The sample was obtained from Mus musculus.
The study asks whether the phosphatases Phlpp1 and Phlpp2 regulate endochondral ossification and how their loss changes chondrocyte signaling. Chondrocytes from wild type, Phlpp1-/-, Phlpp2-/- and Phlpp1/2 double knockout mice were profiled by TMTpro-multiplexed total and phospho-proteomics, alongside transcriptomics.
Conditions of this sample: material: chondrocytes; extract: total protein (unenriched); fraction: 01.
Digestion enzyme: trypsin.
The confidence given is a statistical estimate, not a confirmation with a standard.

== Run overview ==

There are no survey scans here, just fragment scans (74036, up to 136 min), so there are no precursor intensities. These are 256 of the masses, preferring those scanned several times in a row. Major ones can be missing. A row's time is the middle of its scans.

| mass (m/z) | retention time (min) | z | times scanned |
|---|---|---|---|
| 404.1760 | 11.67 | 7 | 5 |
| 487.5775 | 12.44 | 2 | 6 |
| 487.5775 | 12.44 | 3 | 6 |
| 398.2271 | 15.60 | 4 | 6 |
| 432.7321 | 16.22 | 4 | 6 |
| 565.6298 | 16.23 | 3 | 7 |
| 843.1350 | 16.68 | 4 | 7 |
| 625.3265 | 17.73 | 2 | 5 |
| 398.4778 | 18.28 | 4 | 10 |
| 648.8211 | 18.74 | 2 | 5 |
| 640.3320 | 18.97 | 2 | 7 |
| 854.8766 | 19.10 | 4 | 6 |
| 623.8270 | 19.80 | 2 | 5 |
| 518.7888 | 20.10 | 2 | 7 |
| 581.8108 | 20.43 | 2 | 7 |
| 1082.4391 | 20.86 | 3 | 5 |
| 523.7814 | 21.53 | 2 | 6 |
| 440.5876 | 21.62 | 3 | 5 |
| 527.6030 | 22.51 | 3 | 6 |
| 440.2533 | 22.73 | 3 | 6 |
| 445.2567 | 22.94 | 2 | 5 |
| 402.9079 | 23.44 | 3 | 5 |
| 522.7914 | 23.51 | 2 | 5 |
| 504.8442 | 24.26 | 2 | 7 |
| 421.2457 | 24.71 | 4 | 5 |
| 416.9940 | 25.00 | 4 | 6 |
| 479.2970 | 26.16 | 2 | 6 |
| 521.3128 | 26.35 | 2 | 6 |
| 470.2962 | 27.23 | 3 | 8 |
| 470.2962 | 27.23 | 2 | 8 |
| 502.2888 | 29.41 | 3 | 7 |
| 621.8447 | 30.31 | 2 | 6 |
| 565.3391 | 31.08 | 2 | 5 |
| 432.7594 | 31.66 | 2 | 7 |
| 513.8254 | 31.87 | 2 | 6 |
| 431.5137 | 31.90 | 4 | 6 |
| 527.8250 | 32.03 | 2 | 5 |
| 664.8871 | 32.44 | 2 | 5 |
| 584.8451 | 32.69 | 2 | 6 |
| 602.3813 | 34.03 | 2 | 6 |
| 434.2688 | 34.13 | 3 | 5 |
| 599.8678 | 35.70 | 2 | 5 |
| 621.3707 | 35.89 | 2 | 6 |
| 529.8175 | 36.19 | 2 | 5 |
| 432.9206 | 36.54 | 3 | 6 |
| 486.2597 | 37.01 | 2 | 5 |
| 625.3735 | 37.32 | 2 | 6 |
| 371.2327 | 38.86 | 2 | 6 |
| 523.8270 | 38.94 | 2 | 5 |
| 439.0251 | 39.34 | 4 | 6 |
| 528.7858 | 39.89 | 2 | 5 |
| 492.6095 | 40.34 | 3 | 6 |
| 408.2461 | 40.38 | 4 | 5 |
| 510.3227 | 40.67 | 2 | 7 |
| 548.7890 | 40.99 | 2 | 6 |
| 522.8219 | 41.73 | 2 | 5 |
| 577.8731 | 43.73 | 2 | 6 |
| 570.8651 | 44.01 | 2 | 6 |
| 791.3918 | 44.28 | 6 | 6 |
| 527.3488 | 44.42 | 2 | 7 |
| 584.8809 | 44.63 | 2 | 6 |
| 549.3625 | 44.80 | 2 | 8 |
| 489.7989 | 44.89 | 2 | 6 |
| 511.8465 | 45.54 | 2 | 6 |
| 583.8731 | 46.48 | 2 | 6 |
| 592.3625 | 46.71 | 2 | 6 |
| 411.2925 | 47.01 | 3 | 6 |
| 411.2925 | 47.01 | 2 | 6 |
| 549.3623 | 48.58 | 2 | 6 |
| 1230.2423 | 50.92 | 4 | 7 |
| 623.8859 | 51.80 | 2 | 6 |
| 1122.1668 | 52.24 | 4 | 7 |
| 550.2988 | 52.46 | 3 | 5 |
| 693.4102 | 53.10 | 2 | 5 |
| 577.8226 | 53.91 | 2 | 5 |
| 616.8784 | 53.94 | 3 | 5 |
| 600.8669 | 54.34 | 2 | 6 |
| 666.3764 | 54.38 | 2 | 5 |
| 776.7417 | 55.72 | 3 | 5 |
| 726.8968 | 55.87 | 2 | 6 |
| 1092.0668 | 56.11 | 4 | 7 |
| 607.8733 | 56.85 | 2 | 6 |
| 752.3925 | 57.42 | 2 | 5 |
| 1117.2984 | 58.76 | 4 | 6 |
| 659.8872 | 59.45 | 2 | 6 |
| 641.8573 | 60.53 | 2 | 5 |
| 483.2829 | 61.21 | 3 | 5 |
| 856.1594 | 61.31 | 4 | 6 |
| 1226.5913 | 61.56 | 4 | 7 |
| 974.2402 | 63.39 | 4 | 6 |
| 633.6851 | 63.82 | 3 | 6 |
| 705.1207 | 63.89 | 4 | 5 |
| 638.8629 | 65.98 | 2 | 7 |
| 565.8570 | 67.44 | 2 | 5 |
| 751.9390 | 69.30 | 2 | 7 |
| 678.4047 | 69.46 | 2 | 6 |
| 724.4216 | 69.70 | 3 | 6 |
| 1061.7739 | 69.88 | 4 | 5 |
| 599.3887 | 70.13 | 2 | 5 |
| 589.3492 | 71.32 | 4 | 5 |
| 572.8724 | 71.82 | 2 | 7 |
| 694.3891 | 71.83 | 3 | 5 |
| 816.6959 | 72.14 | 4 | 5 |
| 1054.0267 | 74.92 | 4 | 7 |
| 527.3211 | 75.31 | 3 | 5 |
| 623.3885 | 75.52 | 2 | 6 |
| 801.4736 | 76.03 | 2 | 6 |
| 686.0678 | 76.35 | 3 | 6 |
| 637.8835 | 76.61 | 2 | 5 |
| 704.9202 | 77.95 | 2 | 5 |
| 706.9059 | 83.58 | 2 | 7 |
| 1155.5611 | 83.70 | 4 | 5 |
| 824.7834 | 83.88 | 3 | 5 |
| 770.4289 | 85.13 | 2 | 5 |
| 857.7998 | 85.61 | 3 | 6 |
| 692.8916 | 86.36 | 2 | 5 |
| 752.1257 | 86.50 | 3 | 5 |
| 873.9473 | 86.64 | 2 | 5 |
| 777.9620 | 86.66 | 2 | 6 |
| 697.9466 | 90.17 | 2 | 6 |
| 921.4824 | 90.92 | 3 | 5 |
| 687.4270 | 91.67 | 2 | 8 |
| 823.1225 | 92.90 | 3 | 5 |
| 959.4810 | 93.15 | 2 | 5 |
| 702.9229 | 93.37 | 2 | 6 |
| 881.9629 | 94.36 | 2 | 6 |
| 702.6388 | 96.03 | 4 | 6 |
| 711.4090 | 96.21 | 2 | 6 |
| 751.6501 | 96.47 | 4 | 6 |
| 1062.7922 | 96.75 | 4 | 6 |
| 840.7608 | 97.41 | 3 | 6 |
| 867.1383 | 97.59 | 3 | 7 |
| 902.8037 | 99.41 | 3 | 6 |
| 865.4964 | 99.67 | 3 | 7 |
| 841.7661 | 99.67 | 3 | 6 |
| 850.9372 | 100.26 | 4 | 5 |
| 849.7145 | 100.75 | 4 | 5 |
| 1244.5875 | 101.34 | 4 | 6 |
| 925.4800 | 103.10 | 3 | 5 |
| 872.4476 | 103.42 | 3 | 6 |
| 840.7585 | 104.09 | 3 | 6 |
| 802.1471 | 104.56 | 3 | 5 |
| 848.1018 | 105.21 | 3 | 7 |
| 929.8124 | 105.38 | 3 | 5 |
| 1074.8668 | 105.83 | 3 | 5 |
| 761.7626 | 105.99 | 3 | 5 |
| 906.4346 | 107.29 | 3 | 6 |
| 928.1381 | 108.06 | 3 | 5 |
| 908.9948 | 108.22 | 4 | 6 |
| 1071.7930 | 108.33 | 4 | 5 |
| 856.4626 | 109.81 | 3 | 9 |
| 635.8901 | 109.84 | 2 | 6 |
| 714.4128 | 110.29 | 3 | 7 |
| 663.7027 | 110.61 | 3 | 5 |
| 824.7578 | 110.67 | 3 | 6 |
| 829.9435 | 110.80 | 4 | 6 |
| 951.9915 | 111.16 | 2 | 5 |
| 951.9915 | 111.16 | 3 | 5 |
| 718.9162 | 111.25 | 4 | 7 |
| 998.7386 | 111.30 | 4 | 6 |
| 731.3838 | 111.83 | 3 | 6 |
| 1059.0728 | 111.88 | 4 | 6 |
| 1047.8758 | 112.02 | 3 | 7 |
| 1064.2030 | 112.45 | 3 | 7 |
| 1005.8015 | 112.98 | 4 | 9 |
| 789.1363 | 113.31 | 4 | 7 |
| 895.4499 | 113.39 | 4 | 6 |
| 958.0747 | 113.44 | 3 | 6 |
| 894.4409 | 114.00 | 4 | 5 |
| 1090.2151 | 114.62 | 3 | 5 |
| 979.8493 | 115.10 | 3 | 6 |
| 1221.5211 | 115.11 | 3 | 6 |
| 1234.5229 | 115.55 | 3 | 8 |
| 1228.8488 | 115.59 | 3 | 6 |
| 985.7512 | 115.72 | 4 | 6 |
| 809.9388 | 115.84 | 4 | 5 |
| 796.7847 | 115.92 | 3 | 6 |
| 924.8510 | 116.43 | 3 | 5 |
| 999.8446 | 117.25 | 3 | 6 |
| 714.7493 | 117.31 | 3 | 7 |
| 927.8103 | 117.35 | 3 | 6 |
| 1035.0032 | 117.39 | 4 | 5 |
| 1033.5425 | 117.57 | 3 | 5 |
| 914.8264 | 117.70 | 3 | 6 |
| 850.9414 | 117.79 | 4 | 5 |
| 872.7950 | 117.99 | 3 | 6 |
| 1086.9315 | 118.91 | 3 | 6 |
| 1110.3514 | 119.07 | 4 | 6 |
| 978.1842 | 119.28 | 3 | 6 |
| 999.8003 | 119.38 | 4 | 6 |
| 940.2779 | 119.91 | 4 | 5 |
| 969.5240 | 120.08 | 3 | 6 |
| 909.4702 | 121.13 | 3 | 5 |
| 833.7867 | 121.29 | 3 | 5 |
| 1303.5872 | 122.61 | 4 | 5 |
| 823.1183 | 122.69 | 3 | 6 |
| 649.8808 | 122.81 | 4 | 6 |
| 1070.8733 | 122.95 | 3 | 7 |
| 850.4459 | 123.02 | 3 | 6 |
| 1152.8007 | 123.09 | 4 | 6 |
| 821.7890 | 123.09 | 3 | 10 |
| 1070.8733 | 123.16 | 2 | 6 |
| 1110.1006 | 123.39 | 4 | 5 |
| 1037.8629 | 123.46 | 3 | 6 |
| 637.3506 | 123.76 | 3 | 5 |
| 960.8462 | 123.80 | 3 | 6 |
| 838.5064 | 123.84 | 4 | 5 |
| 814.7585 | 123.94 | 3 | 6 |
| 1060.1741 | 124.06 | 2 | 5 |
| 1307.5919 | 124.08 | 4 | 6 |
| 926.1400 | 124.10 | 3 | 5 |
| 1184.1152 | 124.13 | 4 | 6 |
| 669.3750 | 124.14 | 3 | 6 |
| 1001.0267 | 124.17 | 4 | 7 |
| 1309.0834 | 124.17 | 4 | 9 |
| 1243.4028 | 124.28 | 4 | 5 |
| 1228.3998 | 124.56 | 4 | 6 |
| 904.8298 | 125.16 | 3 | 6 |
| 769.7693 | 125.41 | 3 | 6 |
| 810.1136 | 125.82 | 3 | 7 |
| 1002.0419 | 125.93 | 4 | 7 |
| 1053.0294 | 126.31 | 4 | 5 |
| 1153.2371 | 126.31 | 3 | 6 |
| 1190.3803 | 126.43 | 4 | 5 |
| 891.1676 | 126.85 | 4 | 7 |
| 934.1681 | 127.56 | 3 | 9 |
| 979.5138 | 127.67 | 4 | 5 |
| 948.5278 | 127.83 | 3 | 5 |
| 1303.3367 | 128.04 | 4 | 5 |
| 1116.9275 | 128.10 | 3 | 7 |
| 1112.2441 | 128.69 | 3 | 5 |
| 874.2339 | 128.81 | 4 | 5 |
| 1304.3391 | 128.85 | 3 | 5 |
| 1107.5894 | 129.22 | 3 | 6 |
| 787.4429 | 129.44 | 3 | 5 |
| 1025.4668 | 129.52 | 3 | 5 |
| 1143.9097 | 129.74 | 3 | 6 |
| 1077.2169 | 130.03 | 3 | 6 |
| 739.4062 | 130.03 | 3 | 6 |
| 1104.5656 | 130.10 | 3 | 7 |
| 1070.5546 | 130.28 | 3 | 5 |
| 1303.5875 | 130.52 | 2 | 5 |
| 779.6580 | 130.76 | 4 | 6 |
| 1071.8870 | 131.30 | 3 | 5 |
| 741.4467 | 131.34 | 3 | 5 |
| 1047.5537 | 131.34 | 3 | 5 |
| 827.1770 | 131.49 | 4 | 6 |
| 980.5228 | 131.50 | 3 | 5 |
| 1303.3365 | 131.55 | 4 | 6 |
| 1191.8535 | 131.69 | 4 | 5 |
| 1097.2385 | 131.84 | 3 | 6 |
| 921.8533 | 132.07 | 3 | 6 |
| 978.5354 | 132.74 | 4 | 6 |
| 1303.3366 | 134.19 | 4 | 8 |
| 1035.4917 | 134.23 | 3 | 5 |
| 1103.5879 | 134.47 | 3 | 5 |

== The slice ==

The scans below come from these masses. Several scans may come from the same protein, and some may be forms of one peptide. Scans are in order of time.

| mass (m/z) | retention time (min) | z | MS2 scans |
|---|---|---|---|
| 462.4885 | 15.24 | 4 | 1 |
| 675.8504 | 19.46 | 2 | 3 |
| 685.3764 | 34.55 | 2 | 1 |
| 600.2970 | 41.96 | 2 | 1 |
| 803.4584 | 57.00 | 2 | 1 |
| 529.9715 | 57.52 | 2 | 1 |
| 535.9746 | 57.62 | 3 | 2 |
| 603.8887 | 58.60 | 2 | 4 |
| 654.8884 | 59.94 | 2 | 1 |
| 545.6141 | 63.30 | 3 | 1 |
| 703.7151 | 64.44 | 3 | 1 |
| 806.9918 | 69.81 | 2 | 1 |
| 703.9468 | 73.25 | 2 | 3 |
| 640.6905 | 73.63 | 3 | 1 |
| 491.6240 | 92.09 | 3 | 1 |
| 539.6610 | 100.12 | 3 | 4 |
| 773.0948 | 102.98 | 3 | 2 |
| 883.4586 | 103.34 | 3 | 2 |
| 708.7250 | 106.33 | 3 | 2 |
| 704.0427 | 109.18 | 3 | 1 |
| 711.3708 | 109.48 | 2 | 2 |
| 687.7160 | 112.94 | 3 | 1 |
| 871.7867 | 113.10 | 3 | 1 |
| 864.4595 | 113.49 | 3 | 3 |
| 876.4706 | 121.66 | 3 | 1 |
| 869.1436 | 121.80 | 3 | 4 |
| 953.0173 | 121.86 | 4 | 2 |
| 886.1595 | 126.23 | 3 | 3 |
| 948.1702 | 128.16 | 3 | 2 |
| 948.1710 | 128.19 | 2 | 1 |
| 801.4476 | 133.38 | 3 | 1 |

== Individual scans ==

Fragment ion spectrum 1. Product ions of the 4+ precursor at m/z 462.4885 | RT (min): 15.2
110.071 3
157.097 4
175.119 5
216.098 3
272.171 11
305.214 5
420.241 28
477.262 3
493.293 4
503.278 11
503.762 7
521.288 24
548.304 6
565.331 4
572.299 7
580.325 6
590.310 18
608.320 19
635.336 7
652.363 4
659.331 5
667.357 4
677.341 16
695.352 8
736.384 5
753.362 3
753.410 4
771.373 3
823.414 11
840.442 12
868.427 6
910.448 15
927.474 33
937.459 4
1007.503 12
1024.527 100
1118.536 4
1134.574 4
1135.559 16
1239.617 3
What each peak is: 110.071 (immonium H) | 175.119 (y1) | 216.098 (internal-SQ) | 272.171 (y2) | 305.214 (tag ion) | 420.241 (b1) | 493.293 (a2) | 503.278 (b2-H2O) | 503.762 (y9-H2O++) | 521.288 (b2) | 548.304 (y4-NH3) | 565.331 (y4) | 580.325 (a3) | 590.310 (b3-H2O) | 608.320 (b3) | 635.336 (y5-NH3) | 652.363 (y5) | 667.357 (a4) | 677.341 (b4-H2O) | 695.352 (b4) | 736.384 (y6-NH3) | 753.410 (y6) | 823.414 (b5) | 840.442 (y7) | 910.448 (y8-NH3) | 927.474 (y8) | 1007.503 (b7) | 1024.527 (y9) | 1134.574 (y10-H2O) | 1135.559 (y10-NH3) | 1239.617 (y11)
Peptide call: [TMTpro]-DTSSQPSSTSHRPR (confidence 99%)

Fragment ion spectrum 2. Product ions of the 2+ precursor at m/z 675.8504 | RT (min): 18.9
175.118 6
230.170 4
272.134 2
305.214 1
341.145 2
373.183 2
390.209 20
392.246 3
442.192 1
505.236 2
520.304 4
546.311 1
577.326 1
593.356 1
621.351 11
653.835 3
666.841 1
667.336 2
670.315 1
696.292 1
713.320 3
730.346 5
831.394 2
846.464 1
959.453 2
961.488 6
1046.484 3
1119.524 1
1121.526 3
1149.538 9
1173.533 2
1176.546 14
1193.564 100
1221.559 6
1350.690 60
What each peak is: 175.118 (y1) | 272.134 (y2-NH3) | 305.214 (tag ion) | 341.145 (internal-PQD) | 373.183 (y3-NH3) | 390.209 (y3) | 392.246 (b1) | 442.192 (internal-TPQD) | 505.236 (y4) | 520.304 (b2) | 593.356 (a3) | 621.351 (b3) | 666.841 (p-H2O++) | 667.336 (p-NH3++) | 713.320 (y6-NH3) | 730.346 (y6) | 831.394 (y7) | 846.464 (b5) | 959.453 (y8) | 961.488 (b6) | 1350.690 (p)
Peptide call: [TMTpro]-SQTPQDTNR (confidence 99%)

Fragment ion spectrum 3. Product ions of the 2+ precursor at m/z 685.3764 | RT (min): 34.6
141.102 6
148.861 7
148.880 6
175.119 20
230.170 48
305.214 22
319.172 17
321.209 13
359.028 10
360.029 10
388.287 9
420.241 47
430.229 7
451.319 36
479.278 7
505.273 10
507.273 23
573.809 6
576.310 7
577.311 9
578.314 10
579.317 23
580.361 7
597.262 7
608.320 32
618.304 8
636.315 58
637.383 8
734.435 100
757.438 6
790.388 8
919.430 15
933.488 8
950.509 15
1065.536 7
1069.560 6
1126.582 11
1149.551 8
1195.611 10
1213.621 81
What each peak is: 305.214 (tag ion) | 420.241 (b1) | 451.319 (y1) | 479.278 (a2) | 507.273 (b2) | 580.361 (y2) | 608.320 (a3) | 618.304 (b3-H2O) | 636.315 (b3) | 637.383 (y3) | 734.435 (y4) | 790.388 (b5) | 919.430 (b6) | 933.488 (y6-NH3) | 950.509 (y6)
Peptide call: [TMTpro]-DSEPGEK[TMTpro] (confidence 99%)

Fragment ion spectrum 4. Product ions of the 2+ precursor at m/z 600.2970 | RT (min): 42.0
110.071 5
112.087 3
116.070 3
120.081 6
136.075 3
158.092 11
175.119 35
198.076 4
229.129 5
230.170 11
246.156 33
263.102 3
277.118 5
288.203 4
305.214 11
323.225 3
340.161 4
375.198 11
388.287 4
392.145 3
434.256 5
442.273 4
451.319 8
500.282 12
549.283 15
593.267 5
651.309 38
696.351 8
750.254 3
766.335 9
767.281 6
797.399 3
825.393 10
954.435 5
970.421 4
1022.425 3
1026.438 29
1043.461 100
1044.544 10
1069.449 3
What each peak is: 112.087 (immonium R-NH3) | 120.081 (immonium F) | 158.092 (y1-NH3) | 175.119 (y1) | 229.129 (y2-NH3) | 246.156 (y2) | 263.102 (internal-DF) | 277.118 (internal-FE) | 305.214 (tag ion) | 375.198 (y3) | 392.145 (internal-DFE) | 434.256 (b1) | 549.283 (b2) | 651.309 (y5) | 696.351 (b3) | 766.335 (y6) | 797.399 (a4) | 825.393 (b4) | 954.435 (b5)
Peptide call: [TMTpro]-EDFEEAR (confidence 99%)

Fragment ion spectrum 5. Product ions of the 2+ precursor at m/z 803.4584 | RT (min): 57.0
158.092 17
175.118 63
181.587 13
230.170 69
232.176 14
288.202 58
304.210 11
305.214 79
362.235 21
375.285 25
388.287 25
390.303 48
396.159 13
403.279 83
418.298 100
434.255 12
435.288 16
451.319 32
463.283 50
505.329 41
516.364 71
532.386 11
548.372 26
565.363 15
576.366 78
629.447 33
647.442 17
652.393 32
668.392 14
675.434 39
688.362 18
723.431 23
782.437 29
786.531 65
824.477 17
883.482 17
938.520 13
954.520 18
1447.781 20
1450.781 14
What each peak is: 305.214 (tag ion) | 390.303 (a1) | 418.298 (b1) | 451.319 (y1) | 505.329 (b2) | 565.363 (y2) | 652.393 (y3) | 668.392 (b3) | 723.431 (y4) | 782.437 (b4) | 824.477 (y5) | 883.482 (b5) | 938.520 (y6) | 954.520 (b6)
Peptide call: [TMTpro]-LSYNTASNK[TMTpro] (confidence 99%)

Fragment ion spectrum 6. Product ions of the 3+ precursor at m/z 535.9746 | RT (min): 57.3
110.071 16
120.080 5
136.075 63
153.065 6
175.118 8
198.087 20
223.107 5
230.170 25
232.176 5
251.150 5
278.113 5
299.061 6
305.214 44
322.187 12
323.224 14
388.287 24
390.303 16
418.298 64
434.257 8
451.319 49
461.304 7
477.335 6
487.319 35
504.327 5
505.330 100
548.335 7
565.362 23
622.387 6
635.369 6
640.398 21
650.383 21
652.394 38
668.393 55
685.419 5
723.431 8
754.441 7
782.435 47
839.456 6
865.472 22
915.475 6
The same neutral mass as scan 5, in a different charge state and at about the same time. Shared peaks include scan 5's b1, b2, b3, b4, y1, y2, y3 and y4.
What each peak is: 136.075 (immonium Y) | 278.113 (internal-YN) | 305.214 (tag ion) | 390.303 (a1) | 418.298 (b1) | 451.319 (y1) | 477.335 (a2) | 487.319 (b2-H2O) | 505.330 (b2) | 548.335 (y2-NH3) | 565.362 (y2) | 635.369 (y3-NH3) | 640.398 (a3) | 650.383 (b3-H2O) | 652.394 (y3) | 668.393 (b3) | 723.431 (y4) | 754.441 (a4) | 782.435 (b4) | 865.472 (b5-H2O)
Peptide call: [TMTpro]-LSYNTASNK[TMTpro] (confidence 99%)

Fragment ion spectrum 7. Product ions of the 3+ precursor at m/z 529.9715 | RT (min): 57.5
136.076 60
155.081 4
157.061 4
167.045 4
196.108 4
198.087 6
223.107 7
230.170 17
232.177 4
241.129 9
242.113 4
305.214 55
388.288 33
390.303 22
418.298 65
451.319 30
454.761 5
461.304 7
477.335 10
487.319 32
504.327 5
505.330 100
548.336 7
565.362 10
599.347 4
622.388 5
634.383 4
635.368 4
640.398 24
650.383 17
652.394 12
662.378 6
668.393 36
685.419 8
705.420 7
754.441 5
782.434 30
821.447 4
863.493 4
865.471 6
Relative to scan 6, this peptide measures about 18.01 Da lighter. Shared peaks include that scan's b1, b2, b3, b4, y1, y2 and y3.
What each peak is: 136.076 (immonium Y) | 155.081 (internal-T[Dehydrated]A) | 198.087 (internal-NT[Dehydrated]) | 242.113 (internal-T[Dehydrated]AS) | 305.214 (tag ion) | 390.303 (a1) | 418.298 (b1) | 451.319 (y1) | 477.335 (a2) | 487.319 (b2-H2O) | 505.330 (b2) | 548.336 (y2-NH3) | 565.362 (y2) | 634.383 (y3-H2O) | 635.368 (y3-NH3) | 640.398 (a3) | 650.383 (b3-H2O) | 652.394 (y3) | 668.393 (b3) | 705.420 (y4-H2O) | 754.441 (a4) | 782.434 (b4) | 865.471 (b5)
Peptide call: [TMTpro]-LSYNT[Dehydrated]ASNK[TMTpro] (confidence 80%)

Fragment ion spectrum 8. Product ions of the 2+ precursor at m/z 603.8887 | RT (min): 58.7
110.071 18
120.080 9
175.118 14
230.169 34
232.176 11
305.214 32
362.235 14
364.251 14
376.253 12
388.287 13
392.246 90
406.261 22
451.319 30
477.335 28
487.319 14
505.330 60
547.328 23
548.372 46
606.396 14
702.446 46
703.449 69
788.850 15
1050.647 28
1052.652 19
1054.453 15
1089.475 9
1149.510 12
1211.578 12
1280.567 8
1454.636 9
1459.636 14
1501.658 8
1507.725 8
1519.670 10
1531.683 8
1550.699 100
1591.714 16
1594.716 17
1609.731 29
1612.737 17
What each peak is: none made
Peptide call: no confident match

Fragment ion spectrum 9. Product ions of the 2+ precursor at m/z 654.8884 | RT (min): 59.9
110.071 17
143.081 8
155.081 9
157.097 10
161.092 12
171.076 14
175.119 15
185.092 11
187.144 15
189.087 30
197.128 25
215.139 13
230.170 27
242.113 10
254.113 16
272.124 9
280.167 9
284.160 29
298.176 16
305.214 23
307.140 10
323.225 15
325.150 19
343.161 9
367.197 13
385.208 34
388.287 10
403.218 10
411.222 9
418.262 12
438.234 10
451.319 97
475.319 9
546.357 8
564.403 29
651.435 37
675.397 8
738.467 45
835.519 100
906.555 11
What each peak is: 157.097 (internal-PS-CO) | 161.092 (a2) | 171.076 (b2-H2O) | 185.092 (internal-PS) | 187.144 (internal-TL-CO) | 189.087 (b2) | 197.128 (internal-TL-H2O) | 215.139 (internal-TL) | 254.113 (internal-PSS-H2O) | 272.124 (internal-PSS) | 284.160 (b3-H2O) | 305.214 (tag ion) | 343.161 (internal-APSS) | 385.208 (b4-H2O) | 403.218 (b4) | 418.262 (y5++) | 451.319 (y1) | 564.403 (y2) | 651.435 (y3) | 738.467 (y4) | 835.519 (y5) | 906.555 (y6)
Peptide call: STLTAPSSLK[TMTpro] (confidence 99%)

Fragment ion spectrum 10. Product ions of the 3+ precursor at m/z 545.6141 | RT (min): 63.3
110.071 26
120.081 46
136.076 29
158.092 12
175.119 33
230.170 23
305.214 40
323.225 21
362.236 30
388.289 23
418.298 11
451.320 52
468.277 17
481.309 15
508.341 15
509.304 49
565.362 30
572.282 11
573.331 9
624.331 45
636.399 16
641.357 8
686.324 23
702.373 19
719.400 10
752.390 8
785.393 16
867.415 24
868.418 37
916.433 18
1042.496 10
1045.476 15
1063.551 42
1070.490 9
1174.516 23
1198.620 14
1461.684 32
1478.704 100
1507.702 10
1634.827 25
What each peak is: 120.081 (immonium F) | 136.076 (immonium Y) | 158.092 (y1-NH3) | 175.119 (y1) | 305.214 (tag ion) | 572.282 (y4) | 573.331 (b2-NH3) | 686.324 (y5) | 702.373 (b3-NH3) | 719.400 (b3) | 785.393 (y6) | 916.433 (y7) | 1045.476 (y8) | 1063.551 (b6) | 1174.516 (y9) | 1634.827 (p)
Peptide call: [TMTpro]-REEMVNYFSR (confidence 99%)

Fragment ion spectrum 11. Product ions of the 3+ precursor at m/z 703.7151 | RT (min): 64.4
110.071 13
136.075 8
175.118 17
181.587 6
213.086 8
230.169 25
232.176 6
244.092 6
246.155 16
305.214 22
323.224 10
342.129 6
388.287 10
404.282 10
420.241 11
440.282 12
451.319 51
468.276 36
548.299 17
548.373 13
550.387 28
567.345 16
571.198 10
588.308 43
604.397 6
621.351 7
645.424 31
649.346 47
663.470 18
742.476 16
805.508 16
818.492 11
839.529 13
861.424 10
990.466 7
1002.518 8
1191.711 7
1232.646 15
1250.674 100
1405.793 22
What each peak is: 305.214 (tag ion) | 342.129 (internal-PDE) | 420.241 (b1) | 451.319 (y1) | 548.299 (b2) | 550.387 (y2) | 571.198 (internal-PDEND) | 621.351 (a3) | 649.346 (b3) | 663.470 (y3) | 861.424 (b5) | 990.466 (b6)
Peptide call: [TMTpro]-DQTPDENDQVIVK[TMTpro] (confidence 99%)

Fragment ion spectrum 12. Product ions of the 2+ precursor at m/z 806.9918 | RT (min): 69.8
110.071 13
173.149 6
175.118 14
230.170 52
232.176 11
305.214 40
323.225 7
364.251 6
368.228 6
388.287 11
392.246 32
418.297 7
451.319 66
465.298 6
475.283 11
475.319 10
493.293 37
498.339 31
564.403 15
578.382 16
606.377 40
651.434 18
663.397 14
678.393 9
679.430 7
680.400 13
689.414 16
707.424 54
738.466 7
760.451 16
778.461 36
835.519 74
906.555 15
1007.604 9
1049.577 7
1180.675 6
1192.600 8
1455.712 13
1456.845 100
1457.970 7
Relative to scan 9, the neutral mass is about 304.21 Da heavier. Recurring here: that scan's y1, y2, y3, y4, y5 and y6. Moved by the same mass: that scan's b2 to 493.293, b4 to 707.424.
What each peak is: 305.214 (tag ion) | 364.251 (a1) | 392.246 (b1) | 451.319 (y1) | 465.298 (a2) | 475.283 (b2-H2O) | 493.293 (b2) | 564.403 (y2) | 578.382 (a3) | 606.377 (b3) | 651.434 (y3) | 679.430 (a4) | 689.414 (b4-H2O) | 707.424 (b4) | 738.466 (y4) | 760.451 (b5-H2O) | 778.461 (b5) | 835.519 (y5) | 906.555 (y6) | 1007.604 (y7) | 1049.577 (b8)
Peptide call: [TMTpro]-STLTAPSSLK[TMTpro] (confidence 99%)

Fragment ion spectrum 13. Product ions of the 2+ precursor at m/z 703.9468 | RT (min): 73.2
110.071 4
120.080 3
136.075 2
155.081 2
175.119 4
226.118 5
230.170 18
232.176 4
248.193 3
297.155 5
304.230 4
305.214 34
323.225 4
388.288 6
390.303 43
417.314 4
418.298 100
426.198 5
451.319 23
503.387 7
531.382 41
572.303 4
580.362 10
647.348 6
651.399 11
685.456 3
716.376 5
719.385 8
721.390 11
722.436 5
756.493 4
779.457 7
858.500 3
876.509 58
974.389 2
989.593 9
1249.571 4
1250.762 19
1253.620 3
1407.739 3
What each peak is: 155.081 (internal-PG) | 226.118 (internal-PGA) | 297.155 (internal-PGAA) | 305.214 (tag ion) | 390.303 (a1) | 418.298 (b1) | 426.198 (internal-PGAAE) | 451.319 (y1) | 503.387 (a2) | 531.382 (b2) | 580.362 (y2) | 651.399 (y3) | 685.456 (b4) | 722.436 (y4) | 756.493 (b5) | 779.457 (y5) | 858.500 (y6-H2O) | 876.509 (y6) | 989.593 (y7)
Peptide call: [TMTpro]-IIPGAAEK[TMTpro] (confidence 99%)

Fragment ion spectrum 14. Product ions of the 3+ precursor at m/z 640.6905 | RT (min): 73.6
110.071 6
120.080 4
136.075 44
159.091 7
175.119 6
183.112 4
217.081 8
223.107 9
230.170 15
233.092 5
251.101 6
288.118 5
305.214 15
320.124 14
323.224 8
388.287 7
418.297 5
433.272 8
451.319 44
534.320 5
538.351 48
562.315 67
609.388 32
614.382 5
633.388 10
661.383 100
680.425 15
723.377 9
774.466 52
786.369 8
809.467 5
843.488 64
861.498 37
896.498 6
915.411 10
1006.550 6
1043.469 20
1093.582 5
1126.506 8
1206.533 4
What each peak is: 136.075 (immonium Y) | 217.081 (internal-SE) | 223.107 (internal-SY-CO) | 233.092 (internal-SY-H2O) | 251.101 (internal-SY) | 288.118 (internal-SEA) | 305.214 (tag ion) | 433.272 (b2) | 451.319 (y1) | 534.320 (a3) | 538.351 (y2) | 562.315 (b3) | 609.388 (y3) | 633.388 (a4) | 661.383 (b4) | 680.425 (y4) | 774.466 (b5) | 809.467 (y5) | 843.488 (b6-H2O) | 861.498 (b6) | 896.498 (y6) | 1006.550 (b7-H2O) | 1093.582 (b8-H2O)
Peptide call: [TMTpro]-GAEVLSYSEAASK[TMTpro] (confidence 99%)

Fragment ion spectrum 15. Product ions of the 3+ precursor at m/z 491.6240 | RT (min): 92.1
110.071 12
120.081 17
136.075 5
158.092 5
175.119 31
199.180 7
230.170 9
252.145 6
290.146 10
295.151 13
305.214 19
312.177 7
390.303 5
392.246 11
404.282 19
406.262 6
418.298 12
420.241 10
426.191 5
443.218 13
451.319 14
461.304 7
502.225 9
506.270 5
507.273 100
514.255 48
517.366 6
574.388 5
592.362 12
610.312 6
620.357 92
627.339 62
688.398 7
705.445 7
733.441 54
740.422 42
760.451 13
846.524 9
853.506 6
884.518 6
What each peak is: 110.071 (immonium H) | 158.092 (y1-NH3) | 175.119 (y1) | 295.151 (y2-NH3) | 305.214 (tag ion) | 312.177 (y2) | 392.246 (b1) | 426.191 (y3-NH3) | 443.218 (y3) | 507.273 (b2) | 514.255 (y4) | 592.362 (a3) | 610.312 (y5-NH3) | 620.357 (b3) | 627.339 (y5) | 705.445 (a4) | 733.441 (b4) | 740.422 (y6) | 846.524 (b5) | 853.506 (y7)
Peptide call: [TMTpro]-SDIIILAMHR (confidence 99%)

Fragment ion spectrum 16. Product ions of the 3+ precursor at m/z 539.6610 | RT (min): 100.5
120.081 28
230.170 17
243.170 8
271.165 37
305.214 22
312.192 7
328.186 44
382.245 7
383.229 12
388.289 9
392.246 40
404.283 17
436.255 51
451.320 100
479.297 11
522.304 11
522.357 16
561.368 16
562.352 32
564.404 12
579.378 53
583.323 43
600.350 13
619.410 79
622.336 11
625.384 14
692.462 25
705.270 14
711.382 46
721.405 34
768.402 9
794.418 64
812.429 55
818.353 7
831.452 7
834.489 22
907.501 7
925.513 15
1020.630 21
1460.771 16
What each peak is: 120.081 (immonium F) | 305.214 (tag ion) | 436.255 (b1) | 451.320 (y1) | 561.368 (y2-H2O) | 562.352 (y2-NH3) | 579.378 (y2) | 583.323 (b2) | 692.462 (y3) | 711.382 (b3) | 794.418 (b4-H2O) | 812.429 (b4) | 907.501 (b5-H2O) | 925.513 (b5)
Peptide call: [TMTpro]-MFQTLIQK[TMTpro] (confidence 99%)

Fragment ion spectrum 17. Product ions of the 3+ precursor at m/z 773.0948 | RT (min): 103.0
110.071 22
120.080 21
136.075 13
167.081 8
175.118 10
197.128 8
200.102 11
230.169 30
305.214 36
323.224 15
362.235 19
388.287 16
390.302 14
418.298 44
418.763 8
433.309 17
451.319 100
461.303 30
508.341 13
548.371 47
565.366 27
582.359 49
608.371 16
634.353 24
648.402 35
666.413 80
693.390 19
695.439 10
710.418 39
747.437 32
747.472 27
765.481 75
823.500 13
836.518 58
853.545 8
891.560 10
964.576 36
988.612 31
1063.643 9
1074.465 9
What each peak is: 120.080 (immonium F) | 200.102 (internal-AQ) | 305.214 (tag ion) | 390.302 (a1) | 418.298 (b1) | 433.309 (y1-H2O) | 451.319 (y1) | 565.366 (b2) | 582.359 (y2) | 648.402 (b3-H2O) | 666.413 (b3) | 693.390 (y3-NH3) | 710.418 (y3) | 747.472 (b4-H2O) | 765.481 (b4) | 823.500 (y4) | 836.518 (b5) | 964.576 (b6) | 1063.643 (b7)
Peptide call: [TMTpro]-IFTVAQVDDNSIQMK[TMTpro] (confidence 99%)

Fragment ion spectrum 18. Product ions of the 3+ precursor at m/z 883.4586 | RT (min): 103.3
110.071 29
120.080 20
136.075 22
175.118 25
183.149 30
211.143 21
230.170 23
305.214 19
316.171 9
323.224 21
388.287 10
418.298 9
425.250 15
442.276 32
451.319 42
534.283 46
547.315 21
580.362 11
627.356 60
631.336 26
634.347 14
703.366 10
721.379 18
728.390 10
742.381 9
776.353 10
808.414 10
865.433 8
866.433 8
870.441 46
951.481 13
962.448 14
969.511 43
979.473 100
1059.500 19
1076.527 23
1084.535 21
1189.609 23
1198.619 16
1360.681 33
What each peak is: 136.075 (immonium Y) | 175.118 (y1) | 183.149 (internal-PL-CO) | 211.143 (internal-PL) | 305.214 (tag ion) | 425.250 (y4-NH3) | 442.276 (y4) | 547.315 (b3) | 627.356 (y6) | 634.347 (b4) | 703.366 (b5-H2O) | 721.379 (b5) | 742.381 (y7) | 808.414 (b6) | 865.433 (b7) | 866.433 (b7 iso1) | 870.441 (y9) | 951.481 (a8) | 962.448 (b8-NH3) | 969.511 (y10) | 979.473 (b8) | 1059.500 (b9-NH3) | 1076.527 (b9) | 1084.535 (y11) | 1189.609 (b10) | 1360.681 (y13)
Peptide call: [TMTpro]-GANSSSGNPLVYLDVGADGQPLGR (confidence 99%)

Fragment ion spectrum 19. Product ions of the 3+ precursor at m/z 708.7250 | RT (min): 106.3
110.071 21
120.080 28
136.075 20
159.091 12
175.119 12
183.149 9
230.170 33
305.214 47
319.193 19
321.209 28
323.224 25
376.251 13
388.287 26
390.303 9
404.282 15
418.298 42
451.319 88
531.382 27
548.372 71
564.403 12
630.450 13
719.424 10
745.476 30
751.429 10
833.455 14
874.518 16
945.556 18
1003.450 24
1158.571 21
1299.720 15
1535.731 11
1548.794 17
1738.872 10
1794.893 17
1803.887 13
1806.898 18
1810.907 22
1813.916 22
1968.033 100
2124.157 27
What each peak is: none made
Peptide call: unidentified

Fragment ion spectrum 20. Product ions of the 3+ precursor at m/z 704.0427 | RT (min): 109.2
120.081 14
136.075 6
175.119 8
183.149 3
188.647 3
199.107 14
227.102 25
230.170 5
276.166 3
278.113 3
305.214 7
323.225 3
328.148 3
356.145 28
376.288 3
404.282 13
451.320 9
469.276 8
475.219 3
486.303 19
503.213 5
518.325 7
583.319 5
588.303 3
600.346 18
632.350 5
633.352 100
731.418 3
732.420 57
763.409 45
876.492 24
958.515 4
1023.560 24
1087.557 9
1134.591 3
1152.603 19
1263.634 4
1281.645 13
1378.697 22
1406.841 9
What each peak is: 120.081 (immonium F) | 136.075 (immonium Y) | 175.119 (y1) | 199.107 (internal-PE-CO) | 227.102 (internal-PE) | 276.166 (y2) | 278.113 (internal-YN) | 305.214 (tag ion) | 356.145 (internal-PEE) | 376.288 (a1) | 404.282 (b1) | 469.276 (y4-NH3) | 486.303 (y4) | 503.213 (internal-PEEF) | 518.325 (b2) | 583.319 (y5-NH3) | 600.346 (y5) | 633.352 (b3) | 732.420 (b4) | 763.409 (y6) | 876.492 (y7) | 958.515 (b6) | 1023.560 (y8) | 1087.557 (b7) | 1134.591 (y9-H2O) | 1152.603 (y9) | 1263.634 (y10-H2O) | 1281.645 (y10) | 1378.697 (y11)
Peptide call: [TMTpro]-VNDVPEEFLYNPLTR (confidence 99%)

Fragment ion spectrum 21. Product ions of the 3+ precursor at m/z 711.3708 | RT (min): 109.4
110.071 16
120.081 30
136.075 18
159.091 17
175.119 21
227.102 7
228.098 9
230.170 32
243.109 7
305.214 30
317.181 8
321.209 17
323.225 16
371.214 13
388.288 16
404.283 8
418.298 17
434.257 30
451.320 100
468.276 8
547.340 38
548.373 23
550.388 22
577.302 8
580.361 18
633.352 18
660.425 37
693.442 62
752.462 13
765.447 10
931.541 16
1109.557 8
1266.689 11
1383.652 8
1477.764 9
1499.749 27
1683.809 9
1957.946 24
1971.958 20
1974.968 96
What each peak is: 120.081 (immonium F) | 136.075 (immonium Y) | 175.119 (y1) | 305.214 (tag ion) | 404.283 (b1) | 633.352 (b3) | 1383.652 (y11-NH3) | 1499.749 (y12)
Peptide call: [TMTpro]-VNDVPEEFLYNPLTR and a sodium ion in place of a proton (+21.982 Da), position not fixed by the fragments (confidence 40%)

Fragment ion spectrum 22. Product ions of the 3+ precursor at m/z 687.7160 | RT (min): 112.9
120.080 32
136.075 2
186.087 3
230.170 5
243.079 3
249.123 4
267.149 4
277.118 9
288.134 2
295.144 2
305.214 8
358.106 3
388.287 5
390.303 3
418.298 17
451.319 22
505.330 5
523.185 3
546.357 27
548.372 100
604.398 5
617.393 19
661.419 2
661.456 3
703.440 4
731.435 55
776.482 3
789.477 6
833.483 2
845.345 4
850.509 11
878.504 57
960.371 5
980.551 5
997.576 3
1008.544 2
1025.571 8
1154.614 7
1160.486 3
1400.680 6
What each peak is: 120.080 (immonium F) | 186.087 (internal-AN) | 249.123 (internal-FE-CO) | 267.149 (internal-FF-CO) | 277.118 (internal-FE) | 295.144 (internal-FF) | 305.214 (tag ion) | 390.303 (a1) | 418.298 (b1) | 451.319 (y1) | 523.185 (internal-FEMD) | 546.357 (b2) | 548.372 (y2) | 617.393 (b3) | 661.456 (y3) | 703.440 (a4) | 731.435 (b4) | 776.482 (y4) | 850.509 (a5) | 878.504 (b5) | 997.576 (a6) | 1008.544 (b6-NH3) | 1025.571 (b6) | 1154.614 (b7) | 1400.680 (b9)
Peptide call: [TMTpro]-LQANFFEMDIPK[TMTpro] (confidence 99%)
Probably mixed in: [TMTpro]-TVVGQITVDMMYGGMR, charge 3, m/z 688.02; its peaks: 505.330 (b2) | 604.398 (b3) | 661.419 (b4) | 789.477 (b5) | 845.345 (y7) | 960.371 (y8) | 1160.486 (y10)

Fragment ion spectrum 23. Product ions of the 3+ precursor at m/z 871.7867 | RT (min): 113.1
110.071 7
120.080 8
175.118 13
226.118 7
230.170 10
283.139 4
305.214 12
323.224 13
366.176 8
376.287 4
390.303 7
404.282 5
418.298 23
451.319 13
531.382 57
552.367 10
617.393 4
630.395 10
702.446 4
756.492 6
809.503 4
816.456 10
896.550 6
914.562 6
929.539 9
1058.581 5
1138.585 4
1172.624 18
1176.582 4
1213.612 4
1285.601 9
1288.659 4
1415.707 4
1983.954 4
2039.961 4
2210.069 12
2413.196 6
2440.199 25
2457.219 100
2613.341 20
What each peak is: 120.080 (immonium F) | 175.118 (y1) | 305.214 (tag ion) | 376.287 (a1) | 404.282 (b1) | 630.395 (y5) | 702.446 (b5) | 816.456 (y7) | 929.539 (y8) | 1058.581 (y9) | 1172.624 (y10) | 1415.707 (y12) | 1983.954 (b16) | 2039.961 (y18) | 2210.069 (y20) | 2613.341 (p)
Peptide call: [TMTpro]-VGIGAFPTEQDNEIGELLQTR + a sodium ion in place of a proton (+21.982 Da) (site open) (confidence 90%)

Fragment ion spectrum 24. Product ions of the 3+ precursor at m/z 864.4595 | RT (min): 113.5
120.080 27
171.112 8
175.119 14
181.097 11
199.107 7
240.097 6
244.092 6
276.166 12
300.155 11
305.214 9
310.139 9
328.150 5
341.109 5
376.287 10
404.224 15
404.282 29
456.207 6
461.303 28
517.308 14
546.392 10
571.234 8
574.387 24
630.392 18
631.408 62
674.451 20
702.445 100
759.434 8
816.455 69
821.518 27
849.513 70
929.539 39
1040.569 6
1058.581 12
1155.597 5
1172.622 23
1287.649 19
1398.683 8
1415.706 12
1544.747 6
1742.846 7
Compared with scan 23, the neutral mass is about 21.98 Da lighter. Recurring here: that scan's b5, y1, y5, y7, y8, y9, y10 and y12.
What each peak is: 120.080 (immonium F) | 171.112 (internal-GI) | 175.119 (y1) | 181.097 (internal-PT-H2O) | 199.107 (internal-PT) | 244.092 (internal-QD) | 276.166 (y2) | 300.155 (internal-EIG) | 305.214 (tag ion) | 310.139 (internal-PTE-H2O) | 328.150 (internal-PTE) | 376.287 (a1) | 404.224 (y3) | 404.282 (b1) | 456.207 (internal-PTEQ) | 461.303 (b2) | 517.308 (y4) | 546.392 (a3) | 571.234 (internal-PTEQD) | 574.387 (b3) | 630.392 (y5) | 631.408 (b4) | 674.451 (a5) | 702.445 (b5) | 759.434 (y6) | 816.455 (y7) | 821.518 (a6) | 849.513 (b6) | 929.539 (y8) | 1040.569 (y9-H2O) | 1058.581 (y9) | 1155.597 (y10-NH3) | 1172.622 (y10) | 1287.649 (y11) | 1398.683 (y12-NH3) | 1415.706 (y12) | 1544.747 (y13) | 1742.846 (y15)
Peptide call: [TMTpro]-VGIGAFPTEQDNEIGELLQTR (confidence 99%)

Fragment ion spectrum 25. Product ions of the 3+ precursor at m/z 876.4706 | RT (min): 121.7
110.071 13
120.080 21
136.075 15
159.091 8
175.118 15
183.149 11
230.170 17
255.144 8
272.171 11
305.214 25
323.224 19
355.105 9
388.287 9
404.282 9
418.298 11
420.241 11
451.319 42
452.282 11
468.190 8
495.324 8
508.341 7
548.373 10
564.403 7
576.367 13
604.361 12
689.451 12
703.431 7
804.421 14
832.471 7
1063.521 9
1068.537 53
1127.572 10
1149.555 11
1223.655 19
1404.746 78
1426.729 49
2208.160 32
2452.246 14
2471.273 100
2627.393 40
What each peak is: 136.075 (immonium Y) | 175.118 (y1) | 255.144 (y2-NH3) | 272.171 (y2) | 305.214 (tag ion) | 420.241 (b1) | 576.367 (a3) | 604.361 (b3) | 703.431 (b4) | 1223.655 (b9) | 1404.746 (y14) | 2208.160 (y22) | 2627.393 (p)
Peptide call: [TMTpro]-DALVNAVVDPLSAYSSAVASVPR plus a sodium ion in place of a proton (+21.982 Da), site not determined (confidence 40%)

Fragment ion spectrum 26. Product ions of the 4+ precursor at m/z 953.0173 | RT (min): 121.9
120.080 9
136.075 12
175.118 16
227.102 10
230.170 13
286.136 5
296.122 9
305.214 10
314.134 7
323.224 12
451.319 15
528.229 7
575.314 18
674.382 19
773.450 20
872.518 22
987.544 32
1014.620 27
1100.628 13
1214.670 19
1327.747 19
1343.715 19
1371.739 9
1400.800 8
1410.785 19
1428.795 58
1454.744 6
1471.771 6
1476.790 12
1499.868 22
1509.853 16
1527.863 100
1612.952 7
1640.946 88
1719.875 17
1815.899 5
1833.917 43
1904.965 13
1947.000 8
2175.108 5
What each peak is: 136.075 (immonium Y) | 175.118 (y1) | 227.102 (internal-PE) | 296.122 (internal-PSE-H2O) | 305.214 (tag ion) | 314.134 (internal-PSE) | 528.229 (internal-PESVD) | 575.314 (y5) | 674.382 (y6) | 773.450 (y7) | 872.518 (y8) | 987.544 (y9) | 1014.620 (b3) | 1100.628 (y10) | 1214.670 (y11) | 1327.747 (b6) | 1343.715 (y12) | 1400.800 (a7) | 1410.785 (b7-H2O) | 1428.795 (b7) | 1454.744 (y13-NH3) | 1471.771 (y13) | 1499.868 (a8) | 1509.853 (b8-H2O) | 1527.863 (b8) | 1612.952 (a9) | 1640.946 (b9)
Peptide call: [TMTpro]-YNK[TMTpro]PSETVIPESVDGLQENLDVVVSLAER (confidence 99%)

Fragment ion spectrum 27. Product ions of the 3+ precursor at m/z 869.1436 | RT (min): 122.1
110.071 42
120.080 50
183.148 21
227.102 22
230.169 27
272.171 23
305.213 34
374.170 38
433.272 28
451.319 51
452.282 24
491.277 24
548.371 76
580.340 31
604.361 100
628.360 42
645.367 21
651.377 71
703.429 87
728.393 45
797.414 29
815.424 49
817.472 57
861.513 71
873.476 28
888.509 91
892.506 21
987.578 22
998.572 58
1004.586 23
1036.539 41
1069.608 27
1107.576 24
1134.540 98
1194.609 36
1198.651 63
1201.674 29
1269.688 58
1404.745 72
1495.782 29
What each peak is: 272.171 (y2) | 305.213 (tag ion) | 491.277 (b2) | 604.361 (b3) | 703.429 (b4) | 817.472 (b5) | 873.476 (y9) | 888.509 (b6) | 987.578 (b7) | 1036.539 (y10) | 1107.576 (y11) | 1194.609 (y12) | 1201.674 (b9) | 1404.745 (y14)
Peptide call: [TMTpro]-DALVNAVVDPLSAYSSAVASVPR (confidence 99%)

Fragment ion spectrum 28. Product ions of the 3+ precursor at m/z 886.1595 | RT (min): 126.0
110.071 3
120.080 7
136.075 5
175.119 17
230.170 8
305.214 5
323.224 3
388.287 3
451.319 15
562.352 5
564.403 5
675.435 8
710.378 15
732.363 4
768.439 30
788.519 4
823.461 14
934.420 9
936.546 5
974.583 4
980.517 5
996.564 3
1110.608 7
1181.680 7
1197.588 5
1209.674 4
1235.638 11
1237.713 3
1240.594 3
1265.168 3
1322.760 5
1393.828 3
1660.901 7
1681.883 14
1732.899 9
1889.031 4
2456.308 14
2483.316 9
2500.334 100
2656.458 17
What each peak is: 120.080 (immonium F) | 136.075 (immonium Y) | 175.119 (y1) | 305.214 (tag ion) | 562.352 (b3) | 675.435 (b4) | 768.439 (y6) | 788.519 (b5) | 980.517 (y8) | 996.564 (b7) | 1110.608 (b8) | 1181.680 (a9) | 1209.674 (b9) | 1235.638 (y11) | 1322.760 (b10) | 1660.901 (y15) | 1889.031 (b16) | 2656.458 (p)
Peptide call: [TMTpro]-GTVLLADNVIVPGTPDFLAYVR with a sodium ion in place of a proton (+21.982 Da) (unlocalised) (confidence 90%)

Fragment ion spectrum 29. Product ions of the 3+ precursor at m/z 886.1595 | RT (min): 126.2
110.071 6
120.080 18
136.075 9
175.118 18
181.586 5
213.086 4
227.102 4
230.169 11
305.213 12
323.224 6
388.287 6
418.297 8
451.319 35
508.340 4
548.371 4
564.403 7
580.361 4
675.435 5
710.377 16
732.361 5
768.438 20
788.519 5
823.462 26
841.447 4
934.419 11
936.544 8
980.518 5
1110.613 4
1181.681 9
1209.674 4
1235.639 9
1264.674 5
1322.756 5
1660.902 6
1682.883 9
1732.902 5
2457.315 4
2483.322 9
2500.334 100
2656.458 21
What each peak is: 120.080 (immonium F) | 136.075 (immonium Y) | 175.118 (y1) | 305.213 (tag ion) | 675.435 (b4) | 768.438 (y6) | 788.519 (b5) | 980.518 (y8) | 1110.613 (b8) | 1181.681 (a9) | 1209.674 (b9) | 1235.639 (y11) | 1322.756 (b10) | 1660.902 (y15) | 2656.458 (p)
Peptide call: [TMTpro]-GTVLLADNVIVPGTPDFLAYVR + a sodium ion in place of a proton (+21.982 Da) (site open) (confidence 40%)

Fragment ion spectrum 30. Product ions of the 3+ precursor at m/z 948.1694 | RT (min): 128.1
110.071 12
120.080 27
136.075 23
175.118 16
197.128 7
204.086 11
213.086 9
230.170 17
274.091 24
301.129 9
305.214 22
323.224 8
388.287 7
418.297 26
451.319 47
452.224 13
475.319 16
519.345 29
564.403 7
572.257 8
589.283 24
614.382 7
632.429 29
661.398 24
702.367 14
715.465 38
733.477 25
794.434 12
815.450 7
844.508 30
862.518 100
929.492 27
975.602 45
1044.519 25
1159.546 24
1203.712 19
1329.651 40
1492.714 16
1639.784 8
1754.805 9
What each peak is: 110.071 (immonium H) | 120.080 (immonium F) | 136.075 (immonium Y) | 175.118 (y1) | 301.129 (internal-HY) | 305.214 (tag ion) | 418.297 (b1) | 452.224 (y3) | 519.345 (b2) | 572.257 (y4-NH3) | 589.283 (y4) | 632.429 (b3) | 702.367 (y5) | 715.465 (b4-H2O) | 733.477 (b4) | 815.450 (y6) | 844.508 (b5-H2O) | 862.518 (b5) | 929.492 (y7) | 975.602 (b6) | 1044.519 (y8) | 1159.546 (y9) | 1203.712 (b8) | 1329.651 (y11) | 1492.714 (y12) | 1639.784 (y13) | 1754.805 (y14)
Peptide call: [TMTpro]-LTLTELIDFYGIDDNLLHYNR (confidence 99%)

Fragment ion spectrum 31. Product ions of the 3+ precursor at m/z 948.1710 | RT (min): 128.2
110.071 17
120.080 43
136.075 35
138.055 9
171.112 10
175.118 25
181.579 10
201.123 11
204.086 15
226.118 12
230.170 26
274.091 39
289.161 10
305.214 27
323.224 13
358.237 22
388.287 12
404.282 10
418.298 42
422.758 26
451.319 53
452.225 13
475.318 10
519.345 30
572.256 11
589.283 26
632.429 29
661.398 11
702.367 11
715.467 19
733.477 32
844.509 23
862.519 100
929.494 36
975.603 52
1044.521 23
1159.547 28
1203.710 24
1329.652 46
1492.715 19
Same precursor as scan 30 and at about the same time. Recurring here: scan 30's y3, y4, y5, y7, y8, y9, y11 and y12.
What each peak is: 110.071 (immonium H) | 120.080 (immonium F) | 136.075 (immonium Y) | 171.112 (internal-GI) | 175.118 (y1) | 289.161 (y2) | 305.214 (tag ion) | 418.298 (b1) | 452.225 (y3) | 519.345 (b2) | 572.256 (y4-NH3) | 589.283 (y4) | 632.429 (b3) | 702.367 (y5) | 715.467 (b4-H2O) | 733.477 (b4) | 844.509 (b5-H2O) | 862.519 (b5) | 929.494 (y7) | 975.603 (b6) | 1044.521 (y8) | 1159.547 (y9) | 1203.710 (b8) | 1329.652 (y11) | 1492.715 (y12)
Peptide call: [TMTpro]-LTLTELIDFYGIDDNLLHYNR (confidence 99%)

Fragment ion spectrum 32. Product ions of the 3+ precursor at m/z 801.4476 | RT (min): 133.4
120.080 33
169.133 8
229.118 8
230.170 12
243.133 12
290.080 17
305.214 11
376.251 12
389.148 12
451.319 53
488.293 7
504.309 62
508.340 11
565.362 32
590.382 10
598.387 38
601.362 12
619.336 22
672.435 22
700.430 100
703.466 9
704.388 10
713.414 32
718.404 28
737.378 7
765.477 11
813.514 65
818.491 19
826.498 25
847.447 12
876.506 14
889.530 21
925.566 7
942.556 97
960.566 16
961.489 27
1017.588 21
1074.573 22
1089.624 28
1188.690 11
What each peak is: 120.080 (immonium F) | 229.118 (internal-EV) | 243.133 (internal-IE) | 290.080 (internal-C[Carbamidomethyl]E) | 305.214 (tag ion) | 376.251 (b1) | 389.148 (internal-VC[Carbamidomethyl]E) | 451.319 (y1) | 504.309 (b2) | 598.387 (y2) | 601.362 (b3) | 672.435 (a4) | 700.430 (b4) | 713.414 (y3) | 813.514 (b5) | 826.498 (y4) | 925.566 (y5) | 942.556 (b6) | 1089.624 (b7) | 1188.690 (b8)
Peptide call: [TMTpro]-AQPVIEFVC[Carbamidomethyl]EVLDFK[TMTpro] (confidence 99%)

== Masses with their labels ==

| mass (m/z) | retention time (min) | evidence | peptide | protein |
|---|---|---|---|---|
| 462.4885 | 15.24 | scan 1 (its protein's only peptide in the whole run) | [TMTpro]-DTSSQPSSTSHRPR | Wdfy3 (rests on one peptide) |
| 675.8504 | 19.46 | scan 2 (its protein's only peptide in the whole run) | [TMTpro]-SQTPQDTNR | Bnip3 (rests on one peptide) |
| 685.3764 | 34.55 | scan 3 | [TMTpro]-DSEPGEK[TMTpro] | Sfr1 |
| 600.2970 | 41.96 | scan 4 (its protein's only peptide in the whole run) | [TMTpro]-EDFEEAR | Ass1 (rests on one peptide) |
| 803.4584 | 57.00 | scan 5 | [TMTpro]-LSYNTASNK[TMTpro] | Rpl34 |
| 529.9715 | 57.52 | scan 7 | [TMTpro]-LSYNT[Dehydrated]ASNK[TMTpro] (uncertain) | Rpl34, if the peptide is right |
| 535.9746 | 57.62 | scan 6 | [TMTpro]-LSYNTASNK[TMTpro] | Rpl34 |
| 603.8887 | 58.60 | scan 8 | unknown | - |
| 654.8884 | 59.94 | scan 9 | STLTAPSSLK[TMTpro] | Sec24b |
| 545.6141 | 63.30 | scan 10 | [TMTpro]-REEMVNYFSR | Naa35 |
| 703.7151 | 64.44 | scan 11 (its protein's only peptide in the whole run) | [TMTpro]-DQTPDENDQVIVK[TMTpro] | Igf2bp1 (rests on one peptide) |
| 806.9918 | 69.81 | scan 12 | [TMTpro]-STLTAPSSLK[TMTpro] | Sec24b |
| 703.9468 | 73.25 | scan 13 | [TMTpro]-IIPGAAEK[TMTpro] | Septin2 |
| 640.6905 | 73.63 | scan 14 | [TMTpro]-GAEVLSYSEAASK[TMTpro] | Steap4 |
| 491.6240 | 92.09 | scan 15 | [TMTpro]-SDIIILAMHR | Steap4 |
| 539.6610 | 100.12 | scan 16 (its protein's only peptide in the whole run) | [TMTpro]-MFQTLIQK[TMTpro] | Atp5mj (rests on one peptide) |
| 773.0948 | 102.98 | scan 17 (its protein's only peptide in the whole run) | [TMTpro]-IFTVAQVDDNSIQMK[TMTpro] | Slc12a7 (rests on one peptide) |
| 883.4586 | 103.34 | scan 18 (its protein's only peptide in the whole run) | [TMTpro]-GANSSSGNPLVYLDVGADGQPLGR | Ppif (rests on one peptide) |
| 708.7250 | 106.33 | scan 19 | unknown | - |
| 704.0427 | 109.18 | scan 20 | [TMTpro]-VNDVPEEFLYNPLTR | Sec24b |
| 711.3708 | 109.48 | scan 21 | [TMTpro]-VNDVPEEFLYNPLTR + a sodium ion in place of a proton (+21.982 Da) (site open) (only a guess) | Sec24b, if the peptide is right |
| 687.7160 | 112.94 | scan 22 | [TMTpro]-LQANFFEMDIPK[TMTpro] | Ago2 |
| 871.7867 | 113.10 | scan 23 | [TMTpro]-VGIGAFPTEQDNEIGELLQTR with a sodium ion in place of a proton (+21.982 Da) (unlocalised) | Adss2 |
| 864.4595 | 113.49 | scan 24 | [TMTpro]-VGIGAFPTEQDNEIGELLQTR | Adss2 |
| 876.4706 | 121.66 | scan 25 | [TMTpro]-DALVNAVVDPLSAYSSAVASVPR + a sodium ion in place of a proton (+21.982 Da) (site open) (only a guess) | Sec24b, if the peptide is right |
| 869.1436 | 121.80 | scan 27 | [TMTpro]-DALVNAVVDPLSAYSSAVASVPR | Sec24b |
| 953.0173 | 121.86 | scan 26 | [TMTpro]-YNK[TMTpro]PSETVIPESVDGLQENLDVVVSLAER | Cdc16 |
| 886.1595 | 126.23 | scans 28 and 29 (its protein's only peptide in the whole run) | [TMTpro]-GTVLLADNVIVPGTPDFLAYVR, carrying a sodium ion in place of a proton (+21.982 Da) at an undetermined site | Comt (rests on one peptide) |
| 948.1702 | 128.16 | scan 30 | [TMTpro]-LTLTELIDFYGIDDNLLHYNR | Sfr1 |
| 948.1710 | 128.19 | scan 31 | [TMTpro]-LTLTELIDFYGIDDNLLHYNR | Sfr1 |
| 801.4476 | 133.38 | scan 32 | [TMTpro]-AQPVIEFVC[Carbamidomethyl]EVLDFK[TMTpro] | Ago2 |

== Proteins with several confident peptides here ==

- Scans 3, 30 and 31: 2 peptides of Swi5-dependent recombination DNA repair protein 1 homolog (Sfr1, Q8BP27). These scans cover residues 185-191 and 291-311 of its 319 residues.
- Scans 9, 12, 20 and 27: 3 peptides of SEC24 homolog B, COPII coat complex component (Sec24b, Q80ZX0). These scans cover residues 615-629 and 1023-1055 of its 1251 residues. Scans 21 and 25 may belong here too.
- Scans 14 and 15: 2 peptides of Metalloreductase STEAP4 (Steap4, Q923B6). These scans cover residues 61-83 of its 470 residues.
- Scans 22 and 32: 2 peptides of Protein argonaute-2 (Ago2, Q8CJG0). These scans cover residues 41-52 and 228-242 of its 860 residues.